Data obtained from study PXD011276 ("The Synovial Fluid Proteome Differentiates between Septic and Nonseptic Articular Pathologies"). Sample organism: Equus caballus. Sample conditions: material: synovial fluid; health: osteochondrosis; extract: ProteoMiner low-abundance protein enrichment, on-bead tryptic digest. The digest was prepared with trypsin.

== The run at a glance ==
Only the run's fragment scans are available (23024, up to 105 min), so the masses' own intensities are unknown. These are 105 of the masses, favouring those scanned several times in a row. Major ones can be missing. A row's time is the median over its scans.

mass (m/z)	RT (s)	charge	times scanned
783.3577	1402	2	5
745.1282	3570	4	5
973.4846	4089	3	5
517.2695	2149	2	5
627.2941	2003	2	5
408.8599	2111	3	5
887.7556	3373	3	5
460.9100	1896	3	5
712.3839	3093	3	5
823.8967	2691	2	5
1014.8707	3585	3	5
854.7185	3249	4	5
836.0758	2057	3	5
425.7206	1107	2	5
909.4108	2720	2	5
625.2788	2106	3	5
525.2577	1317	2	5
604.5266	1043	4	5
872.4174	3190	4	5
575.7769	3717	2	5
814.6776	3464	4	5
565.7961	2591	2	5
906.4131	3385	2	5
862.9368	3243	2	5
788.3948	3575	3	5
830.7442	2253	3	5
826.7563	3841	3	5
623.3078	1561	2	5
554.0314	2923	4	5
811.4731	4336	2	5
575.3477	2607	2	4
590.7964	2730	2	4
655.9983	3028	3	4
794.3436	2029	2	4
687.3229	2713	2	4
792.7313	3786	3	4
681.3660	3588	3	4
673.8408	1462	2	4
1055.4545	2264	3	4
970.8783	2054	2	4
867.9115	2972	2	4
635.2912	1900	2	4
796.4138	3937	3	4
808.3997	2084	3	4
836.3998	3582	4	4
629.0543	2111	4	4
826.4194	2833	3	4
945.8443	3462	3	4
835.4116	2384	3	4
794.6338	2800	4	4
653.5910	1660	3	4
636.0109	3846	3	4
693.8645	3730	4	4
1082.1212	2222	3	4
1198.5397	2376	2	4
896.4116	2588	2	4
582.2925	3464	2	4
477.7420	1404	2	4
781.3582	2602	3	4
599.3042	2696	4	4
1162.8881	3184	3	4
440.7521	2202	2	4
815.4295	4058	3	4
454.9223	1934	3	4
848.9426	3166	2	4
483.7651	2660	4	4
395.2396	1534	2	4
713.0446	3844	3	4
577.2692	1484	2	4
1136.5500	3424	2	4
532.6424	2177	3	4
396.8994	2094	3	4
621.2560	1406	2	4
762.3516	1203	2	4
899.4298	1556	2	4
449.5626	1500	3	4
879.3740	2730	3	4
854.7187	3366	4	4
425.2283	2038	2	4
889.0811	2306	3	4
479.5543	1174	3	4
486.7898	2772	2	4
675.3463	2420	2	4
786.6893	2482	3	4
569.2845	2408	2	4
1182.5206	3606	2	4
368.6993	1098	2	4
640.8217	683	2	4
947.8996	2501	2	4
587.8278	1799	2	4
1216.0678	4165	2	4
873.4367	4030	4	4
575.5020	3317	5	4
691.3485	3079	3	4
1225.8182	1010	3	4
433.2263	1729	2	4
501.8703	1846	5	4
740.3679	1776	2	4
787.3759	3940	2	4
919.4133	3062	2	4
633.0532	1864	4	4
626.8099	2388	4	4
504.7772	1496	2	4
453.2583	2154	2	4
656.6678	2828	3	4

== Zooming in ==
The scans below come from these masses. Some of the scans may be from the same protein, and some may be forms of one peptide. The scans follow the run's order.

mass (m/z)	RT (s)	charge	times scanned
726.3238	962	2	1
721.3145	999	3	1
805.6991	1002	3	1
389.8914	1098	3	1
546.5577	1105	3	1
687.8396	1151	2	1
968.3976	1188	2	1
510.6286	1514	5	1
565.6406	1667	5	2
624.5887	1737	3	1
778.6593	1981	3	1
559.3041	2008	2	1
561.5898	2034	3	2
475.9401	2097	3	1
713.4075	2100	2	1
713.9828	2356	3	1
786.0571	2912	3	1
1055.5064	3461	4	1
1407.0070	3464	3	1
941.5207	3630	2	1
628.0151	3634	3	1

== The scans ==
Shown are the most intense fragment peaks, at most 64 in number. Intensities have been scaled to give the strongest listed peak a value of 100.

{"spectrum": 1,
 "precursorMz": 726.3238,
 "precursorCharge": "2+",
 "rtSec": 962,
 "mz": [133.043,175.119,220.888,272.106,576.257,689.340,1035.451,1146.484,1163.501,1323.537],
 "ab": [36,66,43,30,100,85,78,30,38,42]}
Fragment matches: 175.119 is y1; 576.257 is y5; 689.340 is y6; 1035.451 is y10; 1163.501 is y11; 1323.537 is y12; 1146.484 is y11-NH3; 272.106 is b2-NH3; 133.043 is imm(C(cam))
Candidate: KC[Carbamidomethyl]QGSSDLPC[Carbamidomethyl]SGR [near certain]
Protein: Integrin beta-like protein 1 (ITGBL1, A0A9L0SZM1)

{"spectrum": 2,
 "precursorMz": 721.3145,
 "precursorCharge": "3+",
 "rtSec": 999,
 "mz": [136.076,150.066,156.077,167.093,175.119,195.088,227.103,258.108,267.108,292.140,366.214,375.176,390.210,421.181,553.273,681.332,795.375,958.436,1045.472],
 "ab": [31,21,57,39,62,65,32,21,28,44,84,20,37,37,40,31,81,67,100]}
Fragment matches: 175.119 is y1; 390.210 is y3; 553.273 is y4; 681.332 is y5; 795.375 is y6; 958.436 is y7; 1045.472 is y8; 258.108 is b3; 167.093 is int GH-CO; 195.088 is int GH; 227.103 is int EP; 267.108 is int HE; 292.140 is int PGH; 421.181 is int EPGH; 136.076 is imm(Y)
Candidate: GAEPGHEGSTGHSYNQYSQR [very likely]
Protein: Fibronectin (FN1, Q28377)

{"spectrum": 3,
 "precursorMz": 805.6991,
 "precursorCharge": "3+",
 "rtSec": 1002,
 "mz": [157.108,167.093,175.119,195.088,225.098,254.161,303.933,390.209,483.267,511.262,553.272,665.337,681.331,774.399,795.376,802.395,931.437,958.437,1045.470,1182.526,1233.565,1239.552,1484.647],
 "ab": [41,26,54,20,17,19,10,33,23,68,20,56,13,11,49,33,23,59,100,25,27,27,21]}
Compared with scan 2, the neutral mass is about 253.15 Da heavier. The peaks in common include scan 2's y1, y3, y4, y5, y6, y7 and y8. Moved by the same mass: scan 2's b3 to 511.262 (b5 here).
Fragment matches: 175.119 is y1; 390.209 is y3; 553.272 is y4; 681.331 is y5; 795.376 is y6; 958.437 is y7; 1045.470 is y8; 1182.526 is y9; 1239.552 is y10; 1484.647 is y13; 254.161 is b2; 511.262 is b5; 665.337 is b7; 802.395 is b8; 931.437 is b9; 1233.565 is b13; 157.108 is y1-H2O; 483.267 is a5; 774.399 is a8; 167.093 is int GH-CO; 195.088 is int GH; 225.098 is int HS
Candidate: RPGAEPGHEGSTGHSYNQYSQR [near certain]
Protein: Fibronectin (FN1, Q28377)

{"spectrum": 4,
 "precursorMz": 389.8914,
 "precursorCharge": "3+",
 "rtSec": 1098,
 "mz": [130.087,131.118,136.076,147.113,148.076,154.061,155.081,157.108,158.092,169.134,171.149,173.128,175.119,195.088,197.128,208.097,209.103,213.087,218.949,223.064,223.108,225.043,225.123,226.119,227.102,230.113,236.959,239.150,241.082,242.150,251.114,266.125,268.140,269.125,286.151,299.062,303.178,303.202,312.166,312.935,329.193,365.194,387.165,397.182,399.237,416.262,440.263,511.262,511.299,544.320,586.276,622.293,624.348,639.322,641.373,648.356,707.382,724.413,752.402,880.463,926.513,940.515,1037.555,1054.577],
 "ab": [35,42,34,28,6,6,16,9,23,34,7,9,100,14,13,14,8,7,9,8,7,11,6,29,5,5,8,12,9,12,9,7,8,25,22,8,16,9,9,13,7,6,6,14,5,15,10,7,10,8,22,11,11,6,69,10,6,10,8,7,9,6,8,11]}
Fragment matches: 175.119 is y1; 303.178 is y2; 416.262 is y3; 544.320 is y4; 641.373 is y5; 399.237 is y6++; 926.513 is y7; 1054.577 is y8; 242.150 is b2; 624.348 is b5; 752.402 is b6; 157.108 is y1-H2O; 158.092 is y1-NH3; 286.151 is y2-NH3; 1037.555 is y8-NH3; 225.123 is b2-NH3; 724.413 is a6; 511.262 is int QERP
Candidate: LQERPQIQR [near certain]
Protein: Pregnancy zone protein (LOC100061763, F6REX3)

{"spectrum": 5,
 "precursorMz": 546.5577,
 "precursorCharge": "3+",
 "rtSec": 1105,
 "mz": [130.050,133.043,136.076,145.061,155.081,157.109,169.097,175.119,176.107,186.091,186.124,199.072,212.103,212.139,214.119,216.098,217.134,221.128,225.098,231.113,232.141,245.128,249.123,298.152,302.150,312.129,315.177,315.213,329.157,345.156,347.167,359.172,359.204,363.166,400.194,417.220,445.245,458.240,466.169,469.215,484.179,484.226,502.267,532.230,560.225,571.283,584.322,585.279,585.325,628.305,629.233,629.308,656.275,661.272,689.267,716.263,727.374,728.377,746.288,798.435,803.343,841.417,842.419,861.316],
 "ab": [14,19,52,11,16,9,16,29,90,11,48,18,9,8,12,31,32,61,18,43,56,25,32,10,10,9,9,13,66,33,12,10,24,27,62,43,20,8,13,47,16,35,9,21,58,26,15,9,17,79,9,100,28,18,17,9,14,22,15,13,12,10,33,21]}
Fragment matches: 175.119 is y1; 232.141 is y2; 347.167 is y3; 484.226 is y4; 656.275 is y6; 803.343 is y7; 225.098 is b2; 484.179 is b5; 157.109 is y1-H2O; 329.157 is y3-H2O; 466.169 is b5-H2O; 629.233 is b6-H2O; 716.263 is b7-H2O; 312.129 is a3; 136.076 is imm(Y)
Candidate: HSDGSYSTFGDHDGR [near certain]
Protein: Pregnancy zone protein (LOC100061763, F6REX3)

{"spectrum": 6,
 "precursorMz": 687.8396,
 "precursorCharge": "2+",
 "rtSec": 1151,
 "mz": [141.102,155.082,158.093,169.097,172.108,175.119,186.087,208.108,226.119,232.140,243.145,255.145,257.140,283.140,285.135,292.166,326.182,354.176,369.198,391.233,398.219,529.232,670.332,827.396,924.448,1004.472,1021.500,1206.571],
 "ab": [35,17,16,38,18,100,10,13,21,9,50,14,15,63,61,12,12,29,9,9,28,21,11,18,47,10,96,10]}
Fragment matches: 175.119 is y1; 232.140 is y2; 369.198 is y3; 529.232 is y4; 827.396 is y8; 924.448 is y9; 1021.500 is y10; 1206.571 is y12; 169.097 is b2; 226.119 is b3; 354.176 is b4; 158.093 is y1-NH3; 1004.472 is y10-NH3; 208.108 is b3-H2O; 141.102 is a2; 326.182 is a4; 155.082 is int PG; 186.087 is int GQ; 283.140 is int PGQ
Candidate: APGQPPGGALC[Carbamidomethyl]HGR [near certain]
Protein: Integrin beta-like protein 1 (ITGBL1, A0A9L0SZM1)

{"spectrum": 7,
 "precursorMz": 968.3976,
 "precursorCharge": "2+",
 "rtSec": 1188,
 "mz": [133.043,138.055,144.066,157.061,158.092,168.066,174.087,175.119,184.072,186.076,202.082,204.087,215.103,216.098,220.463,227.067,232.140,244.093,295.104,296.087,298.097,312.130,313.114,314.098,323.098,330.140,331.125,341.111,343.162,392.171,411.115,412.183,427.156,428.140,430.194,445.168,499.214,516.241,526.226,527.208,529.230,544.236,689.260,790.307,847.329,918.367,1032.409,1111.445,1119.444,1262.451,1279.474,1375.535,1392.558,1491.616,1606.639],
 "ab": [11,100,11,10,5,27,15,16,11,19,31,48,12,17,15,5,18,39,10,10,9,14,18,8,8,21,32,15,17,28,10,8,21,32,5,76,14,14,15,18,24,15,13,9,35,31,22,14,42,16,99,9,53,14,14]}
Fragment matches: 175.119 is y1; 232.140 is y2; 392.171 is y3; 529.230 is y4; 689.260 is y5; 790.307 is y6; 847.329 is y7; 918.367 is y8; 1032.409 is y9; 1119.444 is y10; 1279.474 is y11; 1392.558 is y12; 1491.616 is y13; 1606.639 is y14; 202.082 is b2; 330.140 is b3; 445.168 is b4; 544.236 is b5; 158.092 is y1-NH3; 1262.451 is y11-NH3; 1375.535 is y12-NH3; 184.072 is b2-H2O; 312.130 is b3-H2O; 313.114 is b3-NH3; 427.156 is b4-H2O; 428.140 is b4-NH3; 526.226 is b5-H2O; 527.208 is b5-NH3; 174.087 is a2; 516.241 is a5; 215.103 is int DV; 216.098 is int SQ; 244.093 is int QD; 298.097 is int C[Carbamidomethyl]H; 331.125 is int SQD; 343.162 is int QDV; 430.194 is int SQDV; 133.043 is imm(C(cam))
Candidate: NSQDVIC[Carbamidomethyl]SNAGTC[Carbamidomethyl]HC[Carbamidomethyl]GR [near certain]
Protein: Integrin beta-like protein 1 (ITGBL1, A0A9L0SZM1)

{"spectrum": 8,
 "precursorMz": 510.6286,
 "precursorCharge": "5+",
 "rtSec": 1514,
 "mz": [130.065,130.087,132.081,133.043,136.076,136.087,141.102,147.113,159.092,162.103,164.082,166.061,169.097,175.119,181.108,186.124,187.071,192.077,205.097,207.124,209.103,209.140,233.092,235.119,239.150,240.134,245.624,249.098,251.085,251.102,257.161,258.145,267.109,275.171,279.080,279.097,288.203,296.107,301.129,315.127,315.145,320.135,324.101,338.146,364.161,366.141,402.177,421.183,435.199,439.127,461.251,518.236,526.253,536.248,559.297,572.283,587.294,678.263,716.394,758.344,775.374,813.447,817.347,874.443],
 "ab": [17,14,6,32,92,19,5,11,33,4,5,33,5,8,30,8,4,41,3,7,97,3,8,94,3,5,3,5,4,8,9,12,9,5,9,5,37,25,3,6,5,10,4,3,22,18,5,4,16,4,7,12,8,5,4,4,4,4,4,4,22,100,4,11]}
Fragment matches: 147.113 is y1; 275.171 is y2; 461.251 is y3; 775.374 is y6; 874.443 is y7; 235.119 is b2; 364.161 is b3; 435.199 is b4; 536.248 is b5; 130.087 is y1-NH3; 257.161 is y2-H2O; 258.145 is y2-NH3; 572.283 is y4-NH3; 758.344 is y6-NH3; 518.236 is b5-H2O; 678.263 is b6-H2O; 207.124 is a2; 320.135 is int HEA-H2O; 338.146 is int HEA; 402.177 is int TYH; 439.127 is int C[Carbamidomethyl]YD; 133.043 is imm(C(cam)); 136.076 is imm(Y); 159.092 is imm(W)
Candidate: PHEATC[Carbamidomethyl]YDDGKTYHVGEQWQK [very likely]
Protein: Fibronectin (FN1, Q28377)

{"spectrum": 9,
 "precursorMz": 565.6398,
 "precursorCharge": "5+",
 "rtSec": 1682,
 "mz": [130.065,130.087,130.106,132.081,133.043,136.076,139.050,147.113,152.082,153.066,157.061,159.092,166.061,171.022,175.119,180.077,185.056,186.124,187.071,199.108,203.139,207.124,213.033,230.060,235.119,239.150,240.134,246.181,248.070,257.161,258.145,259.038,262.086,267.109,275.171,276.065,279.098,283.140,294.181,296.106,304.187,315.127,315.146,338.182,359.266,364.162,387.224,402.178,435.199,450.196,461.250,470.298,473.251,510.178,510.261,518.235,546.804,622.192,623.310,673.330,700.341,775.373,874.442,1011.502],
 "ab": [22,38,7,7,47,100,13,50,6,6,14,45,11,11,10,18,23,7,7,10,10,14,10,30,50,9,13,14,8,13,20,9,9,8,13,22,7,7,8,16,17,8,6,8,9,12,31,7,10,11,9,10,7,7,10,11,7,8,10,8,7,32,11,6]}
Relative to scan 8, the neutral mass is about 275.06 Da heavier. The peaks in common include scan 8's y1, y2, y3, y6 and y7. Shifted by that mass: scan 8's b2 to 510.178 (b4 here).
Fragment matches: 147.113 is y1; 275.171 is y2; 461.250 is y3; 775.373 is y6; 874.442 is y7; 1011.502 is y8; 276.065 is b2; 510.178 is b4; 130.087 is y1-NH3; 257.161 is y2-H2O; 258.145 is y2-NH3; 700.341 is y5-H2O; 133.043 is a1; 248.070 is a2; 186.124 is int GK; 187.071 is int GE; 207.124 is int PH-CO; 235.119 is int PH; 262.086 is int TC[Carbamidomethyl]; 267.109 is int HE; 279.098 is int YD; 315.127 is int GEQ; 315.146 is int QW; 364.162 is int PHE; 402.178 is int TYH; 435.199 is int PHEA; 136.076 is imm(Y); 159.092 is imm(W)
Candidate: C[Carbamidomethyl]DPHEATC[Carbamidomethyl]YDDGKTYHVGEQWQK [very likely]
Protein: Fibronectin (FN1, Q28377)

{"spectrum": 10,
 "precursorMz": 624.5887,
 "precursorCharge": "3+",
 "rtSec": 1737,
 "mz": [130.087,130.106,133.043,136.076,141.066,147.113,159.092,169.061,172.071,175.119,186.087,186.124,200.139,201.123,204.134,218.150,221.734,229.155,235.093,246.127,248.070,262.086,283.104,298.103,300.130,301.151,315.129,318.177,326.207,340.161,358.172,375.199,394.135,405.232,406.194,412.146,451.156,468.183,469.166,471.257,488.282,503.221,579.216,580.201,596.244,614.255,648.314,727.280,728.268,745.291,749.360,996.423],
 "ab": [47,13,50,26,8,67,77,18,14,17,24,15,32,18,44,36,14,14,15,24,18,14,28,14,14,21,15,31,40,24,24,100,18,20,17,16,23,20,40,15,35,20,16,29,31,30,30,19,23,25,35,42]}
Fragment matches: 147.113 is y1; 204.134 is y2; 318.177 is y3; 375.199 is y4; 488.282 is y5; 648.314 is y6; 749.360 is y7; 996.423 is y9; 186.087 is b2; 315.129 is b3; 614.255 is b6; 745.291 is b7; 130.087 is y1-NH3; 186.124 is y2-H2O; 301.151 is y3-NH3; 358.172 is y4-NH3; 471.257 is y5-NH3; 169.061 is b2-NH3; 298.103 is b3-NH3; 412.146 is b4-NH3; 468.183 is b5-H2O; 469.166 is b5-NH3; 596.244 is b6-H2O; 727.280 is b7-H2O; 728.268 is b7-NH3; 172.071 is int NG; 248.070 is int SC[Carbamidomethyl]; 262.086 is int C[Carbamidomethyl]T; 300.130 is int NGQ; 133.043 is imm(C(cam))
Candidate: QGENGQMMSC[Carbamidomethyl]TC[Carbamidomethyl]LGNGK [near certain]
Protein: Fibronectin (FN1, Q28377)

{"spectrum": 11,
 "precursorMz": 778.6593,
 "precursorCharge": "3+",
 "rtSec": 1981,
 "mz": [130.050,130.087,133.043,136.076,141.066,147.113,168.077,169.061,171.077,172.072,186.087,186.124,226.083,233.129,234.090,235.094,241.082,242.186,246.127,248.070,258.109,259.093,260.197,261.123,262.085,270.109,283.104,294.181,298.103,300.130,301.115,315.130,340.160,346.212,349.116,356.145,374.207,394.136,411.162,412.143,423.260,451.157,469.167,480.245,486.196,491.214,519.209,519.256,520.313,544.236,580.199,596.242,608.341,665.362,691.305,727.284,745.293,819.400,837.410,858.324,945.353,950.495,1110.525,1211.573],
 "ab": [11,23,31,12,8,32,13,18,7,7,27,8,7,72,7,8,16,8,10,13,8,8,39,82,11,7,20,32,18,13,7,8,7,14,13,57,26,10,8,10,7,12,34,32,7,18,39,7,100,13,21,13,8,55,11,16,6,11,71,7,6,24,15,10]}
Compared with scan 10, this peptide measures about 462.21 Da heavier. The peaks in common include scan 10's b2, b3, b7 and y1. Shifted by that mass: that scan's y4 to 837.410 (y8 here), y5 to 950.495 (y9 here), y6 to 1110.525 (y10 here), y7 to 1211.573 (y11 here).
Fragment matches: 147.113 is y1; 294.181 is y2; 480.245 is y4; 608.341 is y5; 665.362 is y6; 837.410 is y8; 950.495 is y9; 1110.525 is y10; 1211.573 is y11; 186.087 is b2; 315.130 is b3; 486.196 is b5; 745.293 is b7; 130.087 is y1-NH3; 819.400 is y8-H2O; 168.077 is b2-H2O; 169.061 is b2-NH3; 298.103 is b3-NH3; 411.162 is b4-H2O; 412.143 is b4-NH3; 469.167 is b5-NH3; 596.242 is b6-H2O; 727.284 is b7-H2O; 858.324 is b8-H2O; 945.353 is b9-H2O; 283.104 is int GEN-H2O; 300.130 is int NGQ; 301.115 is int GEN; 349.116 is int SC[Carbamidomethyl]T; 133.043 is imm(C(cam))
Candidate: QGENGQMMSC[Carbamidomethyl]TC[Carbamidomethyl]LGN[Deamidated]GKGEFK [near certain]
Protein: Fibronectin (FN1, Q28377)

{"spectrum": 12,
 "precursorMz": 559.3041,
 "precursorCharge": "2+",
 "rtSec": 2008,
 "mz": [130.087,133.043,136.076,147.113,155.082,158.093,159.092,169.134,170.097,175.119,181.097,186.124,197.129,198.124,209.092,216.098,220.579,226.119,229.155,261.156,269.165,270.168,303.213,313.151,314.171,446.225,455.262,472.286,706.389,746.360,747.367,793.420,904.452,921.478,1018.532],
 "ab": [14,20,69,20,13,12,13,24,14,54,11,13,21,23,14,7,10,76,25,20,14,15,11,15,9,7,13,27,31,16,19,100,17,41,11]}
Fragment matches: 175.119 is y1; 472.286 is y4; 706.389 is y6; 793.420 is y7; 921.478 is y8; 1018.532 is y9; 197.129 is b2; 158.093 is y1-NH3; 455.262 is y4-NH3; 904.452 is y8-NH3; 169.134 is a2; 198.124 is int PQ-CO; 216.098 is int QS; 226.119 is int PQ; 313.151 is int PQS
Candidate: VPQSFSPSLR [near certain]
Protein: Integrin beta-like protein 1 (ITGBL1, A0A9L0SZM1)

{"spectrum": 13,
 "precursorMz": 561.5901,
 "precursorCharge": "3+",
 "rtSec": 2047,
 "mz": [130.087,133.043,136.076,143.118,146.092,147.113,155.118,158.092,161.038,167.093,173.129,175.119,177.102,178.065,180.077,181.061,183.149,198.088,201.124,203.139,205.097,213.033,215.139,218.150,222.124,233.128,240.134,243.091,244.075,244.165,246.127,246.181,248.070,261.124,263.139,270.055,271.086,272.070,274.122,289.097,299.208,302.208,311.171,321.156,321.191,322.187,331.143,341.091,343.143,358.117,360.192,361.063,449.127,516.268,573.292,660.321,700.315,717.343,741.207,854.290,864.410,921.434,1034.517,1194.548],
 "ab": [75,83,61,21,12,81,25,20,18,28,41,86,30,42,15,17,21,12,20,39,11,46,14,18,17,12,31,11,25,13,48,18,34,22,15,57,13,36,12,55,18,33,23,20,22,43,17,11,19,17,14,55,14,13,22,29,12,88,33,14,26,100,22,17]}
Fragment matches: 175.119 is y1; 322.187 is y2; 516.268 is y3; 573.292 is y4; 660.321 is y5; 717.343 is y6; 864.410 is y7; 921.434 is y8; 1034.517 is y9; 1194.548 is y10; 201.124 is b2; 158.092 is y1-NH3; 700.315 is y6-NH3; 343.143 is b3-H2O; 173.129 is a2; 331.143 is int C[Carbamidomethyl]LG; 449.127 is int C[Carbamidomethyl]QC[Carbamidomethyl]; 133.043 is imm(C(cam))
Candidate: LSC[Carbamidomethyl]QC[Carbamidomethyl]LGFGSGH[Carbamidomethyl]FR [very likely]
Protein: Fibronectin (FN1, Q28377)

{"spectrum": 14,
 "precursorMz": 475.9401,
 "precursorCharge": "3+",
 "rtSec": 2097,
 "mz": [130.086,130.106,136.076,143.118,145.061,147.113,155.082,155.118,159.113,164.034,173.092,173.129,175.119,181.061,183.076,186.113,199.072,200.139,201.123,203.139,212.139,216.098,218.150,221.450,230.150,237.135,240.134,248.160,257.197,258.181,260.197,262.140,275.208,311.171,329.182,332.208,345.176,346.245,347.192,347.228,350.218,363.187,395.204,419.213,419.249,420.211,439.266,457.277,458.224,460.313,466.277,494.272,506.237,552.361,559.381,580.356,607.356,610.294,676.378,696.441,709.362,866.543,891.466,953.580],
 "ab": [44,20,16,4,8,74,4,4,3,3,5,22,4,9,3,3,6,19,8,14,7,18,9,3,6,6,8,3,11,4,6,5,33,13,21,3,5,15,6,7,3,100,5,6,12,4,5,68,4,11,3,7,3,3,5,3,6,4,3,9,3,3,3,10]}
Fragment matches: 147.113 is y1; 260.197 is y2; 347.228 is y3; 460.313 is y4; 559.381 is y5; 696.441 is y6; 866.543 is y8; 953.580 is y9; 145.061 is b2; 345.176 is b4; 130.086 is y1-NH3; 676.378 is y13-NH3++; 240.134 is b3-H2O; 230.150 is a3; 311.171 is int ISQ-H2O; 329.182 is int ISQ; 350.218 is int IHV; 395.204 is int SGIH
Candidate: GSISQSGIHVLSIK [near certain]
Protein: Pregnancy zone protein (LOC100061763, F6REX3)

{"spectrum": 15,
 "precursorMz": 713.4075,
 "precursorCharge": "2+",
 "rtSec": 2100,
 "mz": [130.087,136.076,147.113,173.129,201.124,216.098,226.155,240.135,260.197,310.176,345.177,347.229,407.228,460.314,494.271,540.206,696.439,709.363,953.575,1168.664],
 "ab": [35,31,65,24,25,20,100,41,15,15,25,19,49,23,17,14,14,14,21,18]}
The same neutral mass as scan 14, at another charge and at about the same time. The peaks in common include that scan's b4, y1, y2, y3, y4, y6 and y9.
Fragment matches: 147.113 is y1; 260.197 is y2; 347.229 is y3; 460.314 is y4; 696.439 is y6; 953.575 is y9; 1168.664 is y11; 345.177 is b4; 130.087 is y1-NH3; 240.135 is b3-H2O; 173.129 is int SI-CO; 201.124 is int SI; 216.098 is int SQ
Candidate: GSISQSGIHVLSIK [near certain]
Protein: Pregnancy zone protein (LOC100061763, F6REX3)

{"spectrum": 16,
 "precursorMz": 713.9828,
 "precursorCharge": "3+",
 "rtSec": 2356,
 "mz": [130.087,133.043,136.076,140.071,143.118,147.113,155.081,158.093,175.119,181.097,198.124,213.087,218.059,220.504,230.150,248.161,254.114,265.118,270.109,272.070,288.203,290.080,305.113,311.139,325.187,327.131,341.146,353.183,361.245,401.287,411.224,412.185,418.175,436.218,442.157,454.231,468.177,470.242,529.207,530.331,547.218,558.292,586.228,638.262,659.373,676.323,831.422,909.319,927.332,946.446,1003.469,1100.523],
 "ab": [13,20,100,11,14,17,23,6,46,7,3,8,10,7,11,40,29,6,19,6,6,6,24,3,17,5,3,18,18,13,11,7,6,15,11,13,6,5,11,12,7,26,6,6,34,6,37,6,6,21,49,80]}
Fragment matches: 175.119 is y1; 288.203 is y2; 401.287 is y3; 530.331 is y4; 659.373 is y5; 831.422 is y7; 946.446 is y8; 1003.469 is y9; 1100.523 is y10; 290.080 is b2; 418.175 is b3; 547.218 is b4; 927.332 is b7; 158.093 is y1-NH3; 272.070 is b2-H2O; 529.207 is b4-H2O; 909.319 is b7-H2O; 155.081 is int PG; 218.059 is int C[Carbamidomethyl]G; 270.109 is int PGD; 325.187 is int GIPG; 327.131 is int PGDG; 442.157 is int PGDGD; 133.043 is imm(C(cam)); 136.076 is imm(Y)
Candidate: EC[Carbamidomethyl]KEYC[Carbamidomethyl]GIPGDGDEELLR [near certain]
Protein: Protein AMBP (AMBP, A0A5F5PEG5)

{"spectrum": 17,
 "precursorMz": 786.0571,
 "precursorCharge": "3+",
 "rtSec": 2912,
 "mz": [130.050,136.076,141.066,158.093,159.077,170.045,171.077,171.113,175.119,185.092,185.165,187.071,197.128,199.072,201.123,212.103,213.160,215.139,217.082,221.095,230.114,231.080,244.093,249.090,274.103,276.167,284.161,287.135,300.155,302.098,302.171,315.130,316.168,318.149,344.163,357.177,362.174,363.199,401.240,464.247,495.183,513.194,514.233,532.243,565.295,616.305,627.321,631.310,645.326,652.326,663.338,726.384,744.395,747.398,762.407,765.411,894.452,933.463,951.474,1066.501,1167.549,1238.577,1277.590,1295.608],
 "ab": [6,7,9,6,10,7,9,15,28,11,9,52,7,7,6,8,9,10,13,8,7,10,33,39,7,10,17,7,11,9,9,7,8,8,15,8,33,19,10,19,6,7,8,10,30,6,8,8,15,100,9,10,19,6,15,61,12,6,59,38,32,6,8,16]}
Fragment matches: 175.119 is y1; 276.167 is y2; 363.199 is y3; 464.247 is y4; 565.295 is y5; 652.326 is y6; 765.411 is y7; 894.452 is y8; 951.474 is y9; 1066.501 is y10; 1167.549 is y11; 1238.577 is y12; 1295.608 is y13; 249.090 is b2; 362.174 is b3; 663.338 is b6; 762.407 is b7; 158.093 is y1-NH3; 747.398 is y7-H2O; 933.463 is y9-H2O; 1277.590 is y13-H2O; 185.092 is b2-CH4SO; 231.080 is b2-H2O; 344.163 is b3-H2O; 532.243 is b5-H2O; 645.326 is b6-H2O; 744.395 is b7-H2O; 221.095 is a2; 159.077 is int GE-CO; 171.113 is int LG; 185.165 is int LV-CO; 187.071 is int GE; 197.128 is int TI-H2O; 199.072 is int TD-H2O; 201.123 is int IS; 212.103 is int GAT-H2O; 213.160 is int LV; 215.139 is int TI; 217.082 is int TD; 230.114 is int GAT; 244.093 is int GEG; 274.103 is int TDG; 284.161 is int TIS-H2O; 300.155 is int LGE; 302.098 is int DGE; 302.171 is int TIS; 315.130 is int GEGA; 357.177 is int LGEG; 401.240 is int STLV
Candidate: M[Oxidation]TISTLVLGEGATDGEISTTSTR [near certain]
Protein: Protein AMBP (AMBP, A0A5F5PEG5)

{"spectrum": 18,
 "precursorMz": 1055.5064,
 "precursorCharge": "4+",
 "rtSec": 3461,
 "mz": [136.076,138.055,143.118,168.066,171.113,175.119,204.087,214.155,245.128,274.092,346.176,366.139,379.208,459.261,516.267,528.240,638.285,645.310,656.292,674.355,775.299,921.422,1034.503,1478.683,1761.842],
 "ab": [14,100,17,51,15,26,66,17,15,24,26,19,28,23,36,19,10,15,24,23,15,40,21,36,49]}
Fragment matches: 175.119 is y1; 379.208 is y3; 516.267 is y4; 645.310 is y5; 921.422 is y7; 1034.503 is y8; 1478.683 is y12; 1761.842 is y15; 346.176 is b3; 459.261 is b4; 674.355 is b6; 171.113 is a2; 245.128 is int PF; 528.240 is int PGTSGQ; 136.076 is imm(Y)
Candidate: TPFITNPGYDNGNGIQLPGTSGQQPSVGQQMIFEEHGFR [very likely]
Protein: Fibronectin (FN1, Q28377)

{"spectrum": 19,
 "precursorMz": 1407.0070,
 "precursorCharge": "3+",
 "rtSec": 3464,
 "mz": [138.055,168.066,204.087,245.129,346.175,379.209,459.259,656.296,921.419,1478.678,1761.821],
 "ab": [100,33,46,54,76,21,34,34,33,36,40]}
Same neutral mass as scan 18, in a different charge state and at about the same time. Shared peaks include that scan's b3, b4, y3, y7, y12 and y15.
Fragment matches: 379.209 is y3; 921.419 is y7; 1478.678 is y12; 1761.821 is y15; 346.175 is b3; 459.259 is b4; 245.129 is int PF
Candidate: TPFITNPGYDNGNGIQLPGTSGQQPSVGQQMIFEEHGFR [toss-up]
Protein: Fibronectin (FN1, Q28377), if the peptide is right

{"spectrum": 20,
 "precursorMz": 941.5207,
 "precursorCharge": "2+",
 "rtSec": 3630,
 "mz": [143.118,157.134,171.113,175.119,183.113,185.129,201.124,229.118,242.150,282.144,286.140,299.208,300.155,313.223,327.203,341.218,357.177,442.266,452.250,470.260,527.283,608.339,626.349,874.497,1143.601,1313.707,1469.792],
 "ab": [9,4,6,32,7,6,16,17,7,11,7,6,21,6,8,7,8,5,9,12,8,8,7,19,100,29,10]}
Fragment matches: 175.119 is y1; 874.497 is y8; 1143.601 is y11; 1313.707 is y13; 1469.792 is y15; 229.118 is b2; 300.155 is b3; 470.260 is b5; 626.349 is b7; 282.144 is b3-H2O; 452.250 is b5-H2O; 608.339 is b7-H2O; 201.124 is a2; 442.266 is a5; 143.118 is int VA-CO; 157.134 is int AL-CO; 171.113 is int VA; 185.129 is int AL; 242.150 is int ALG; 327.203 is int LGVG; 341.218 is int VALG
Candidate: EVALGVGIPGDSIVTLADR [near certain]
Protein: Protein AMBP (AMBP, A0A5F5PEG5)

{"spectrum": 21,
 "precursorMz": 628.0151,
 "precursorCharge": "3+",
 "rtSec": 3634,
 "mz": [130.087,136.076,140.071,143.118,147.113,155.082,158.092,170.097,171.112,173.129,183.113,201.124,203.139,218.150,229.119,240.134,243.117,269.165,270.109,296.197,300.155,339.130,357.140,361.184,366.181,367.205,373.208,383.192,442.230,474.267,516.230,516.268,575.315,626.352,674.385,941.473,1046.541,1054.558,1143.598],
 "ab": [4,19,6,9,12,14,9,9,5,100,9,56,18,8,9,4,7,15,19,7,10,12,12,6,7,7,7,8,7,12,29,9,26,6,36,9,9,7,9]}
The same neutral mass as scan 20, in a different charge state and at about the same time. The peaks in common include that scan's b2, b3, b7 and y11.
Fragment matches: 361.184 is y3; 474.267 is y4; 575.315 is y5; 674.385 is y6; 1046.541 is y10; 1143.598 is y11; 229.119 is b2; 300.155 is b3; 626.352 is b7; 158.092 is y1-NH3; 201.124 is a2; 270.109 is int PGD; 357.140 is int PGDS; 383.192 is int IPGD
Candidate: EVALGVGIPGDSIVTLADR [near certain]
Protein: Protein AMBP (AMBP, A0A5F5PEG5)

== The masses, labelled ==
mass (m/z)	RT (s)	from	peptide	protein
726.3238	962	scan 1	KC[Carbamidomethyl]QGSSDLPC[Carbamidomethyl]SGR	ITGBL1
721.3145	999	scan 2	GAEPGHEGSTGHSYNQYSQR	FN1
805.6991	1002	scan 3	RPGAEPGHEGSTGHSYNQYSQR	FN1
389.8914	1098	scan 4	LQERPQIQR	Pregnancy zone protein (F6REX3)
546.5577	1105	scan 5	HSDGSYSTFGDHDGR	Pregnancy zone protein (F6REX3)
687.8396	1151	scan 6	APGQPPGGALC[Carbamidomethyl]HGR	ITGBL1
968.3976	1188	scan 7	NSQDVIC[Carbamidomethyl]SNAGTC[Carbamidomethyl]HC[Carbamidomethyl]GR	ITGBL1
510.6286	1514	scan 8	PHEATC[Carbamidomethyl]YDDGKTYHVGEQWQK	FN1
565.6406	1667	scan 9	C[Carbamidomethyl]DPHEATC[Carbamidomethyl]YDDGKTYHVGEQWQK	FN1
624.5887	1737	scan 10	QGENGQMMSC[Carbamidomethyl]TC[Carbamidomethyl]LGNGK	FN1
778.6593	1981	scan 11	QGENGQMMSC[Carbamidomethyl]TC[Carbamidomethyl]LGN[Deamidated]GKGEFK	FN1
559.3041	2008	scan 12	VPQSFSPSLR	ITGBL1
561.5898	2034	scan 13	LSC[Carbamidomethyl]QC[Carbamidomethyl]LGFGSGH[Carbamidomethyl]FR	FN1
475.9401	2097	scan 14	GSISQSGIHVLSIK	Pregnancy zone protein (F6REX3)
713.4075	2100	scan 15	GSISQSGIHVLSIK	Pregnancy zone protein (F6REX3)
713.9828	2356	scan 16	EC[Carbamidomethyl]KEYC[Carbamidomethyl]GIPGDGDEELLR	AMBP
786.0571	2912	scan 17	M[Oxidation]TISTLVLGEGATDGEISTTSTR	AMBP
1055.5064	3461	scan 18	TPFITNPGYDNGNGIQLPGTSGQQPSVGQQMIFEEHGFR	FN1
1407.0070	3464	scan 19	TPFITNPGYDNGNGIQLPGTSGQQPSVGQQMIFEEHGFR (uncertain)	FN1, if the peptide is right
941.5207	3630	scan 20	EVALGVGIPGDSIVTLADR	AMBP
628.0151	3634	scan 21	EVALGVGIPGDSIVTLADR	AMBP

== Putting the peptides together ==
- Scans 1, 6, 7 and 12: 4 peptides of Integrin beta-like protein 1 (ITGBL1, A0A9L0SZM1). These scans cover residues 24-33, 53-66, 145-161 and 326-338 of its 494 residues.
- Scans 2, 3, 8, 9, 10, 11, 13 and 18: 8 peptides of Fibronectin (FN1, Q28377). These scans cover residues 2111-2149, 2322-2335, 2358-2401 and 2426-2447 of its 2477 residues. Scan 19 may belong here too.
- Scans 4, 5, 14 and 15: 3 peptides of Pregnancy zone protein (LOC100061763, F6REX3). These scans cover residues 501-514, 1026-1040 and 1405-1413 of its 1477 residues.
- Scans 16, 17, 20 and 21: 3 peptides of Protein AMBP (AMBP, A0A5F5PEG5). These scans cover residues 63-85, 167-185 and 332-349 of its 352 residues.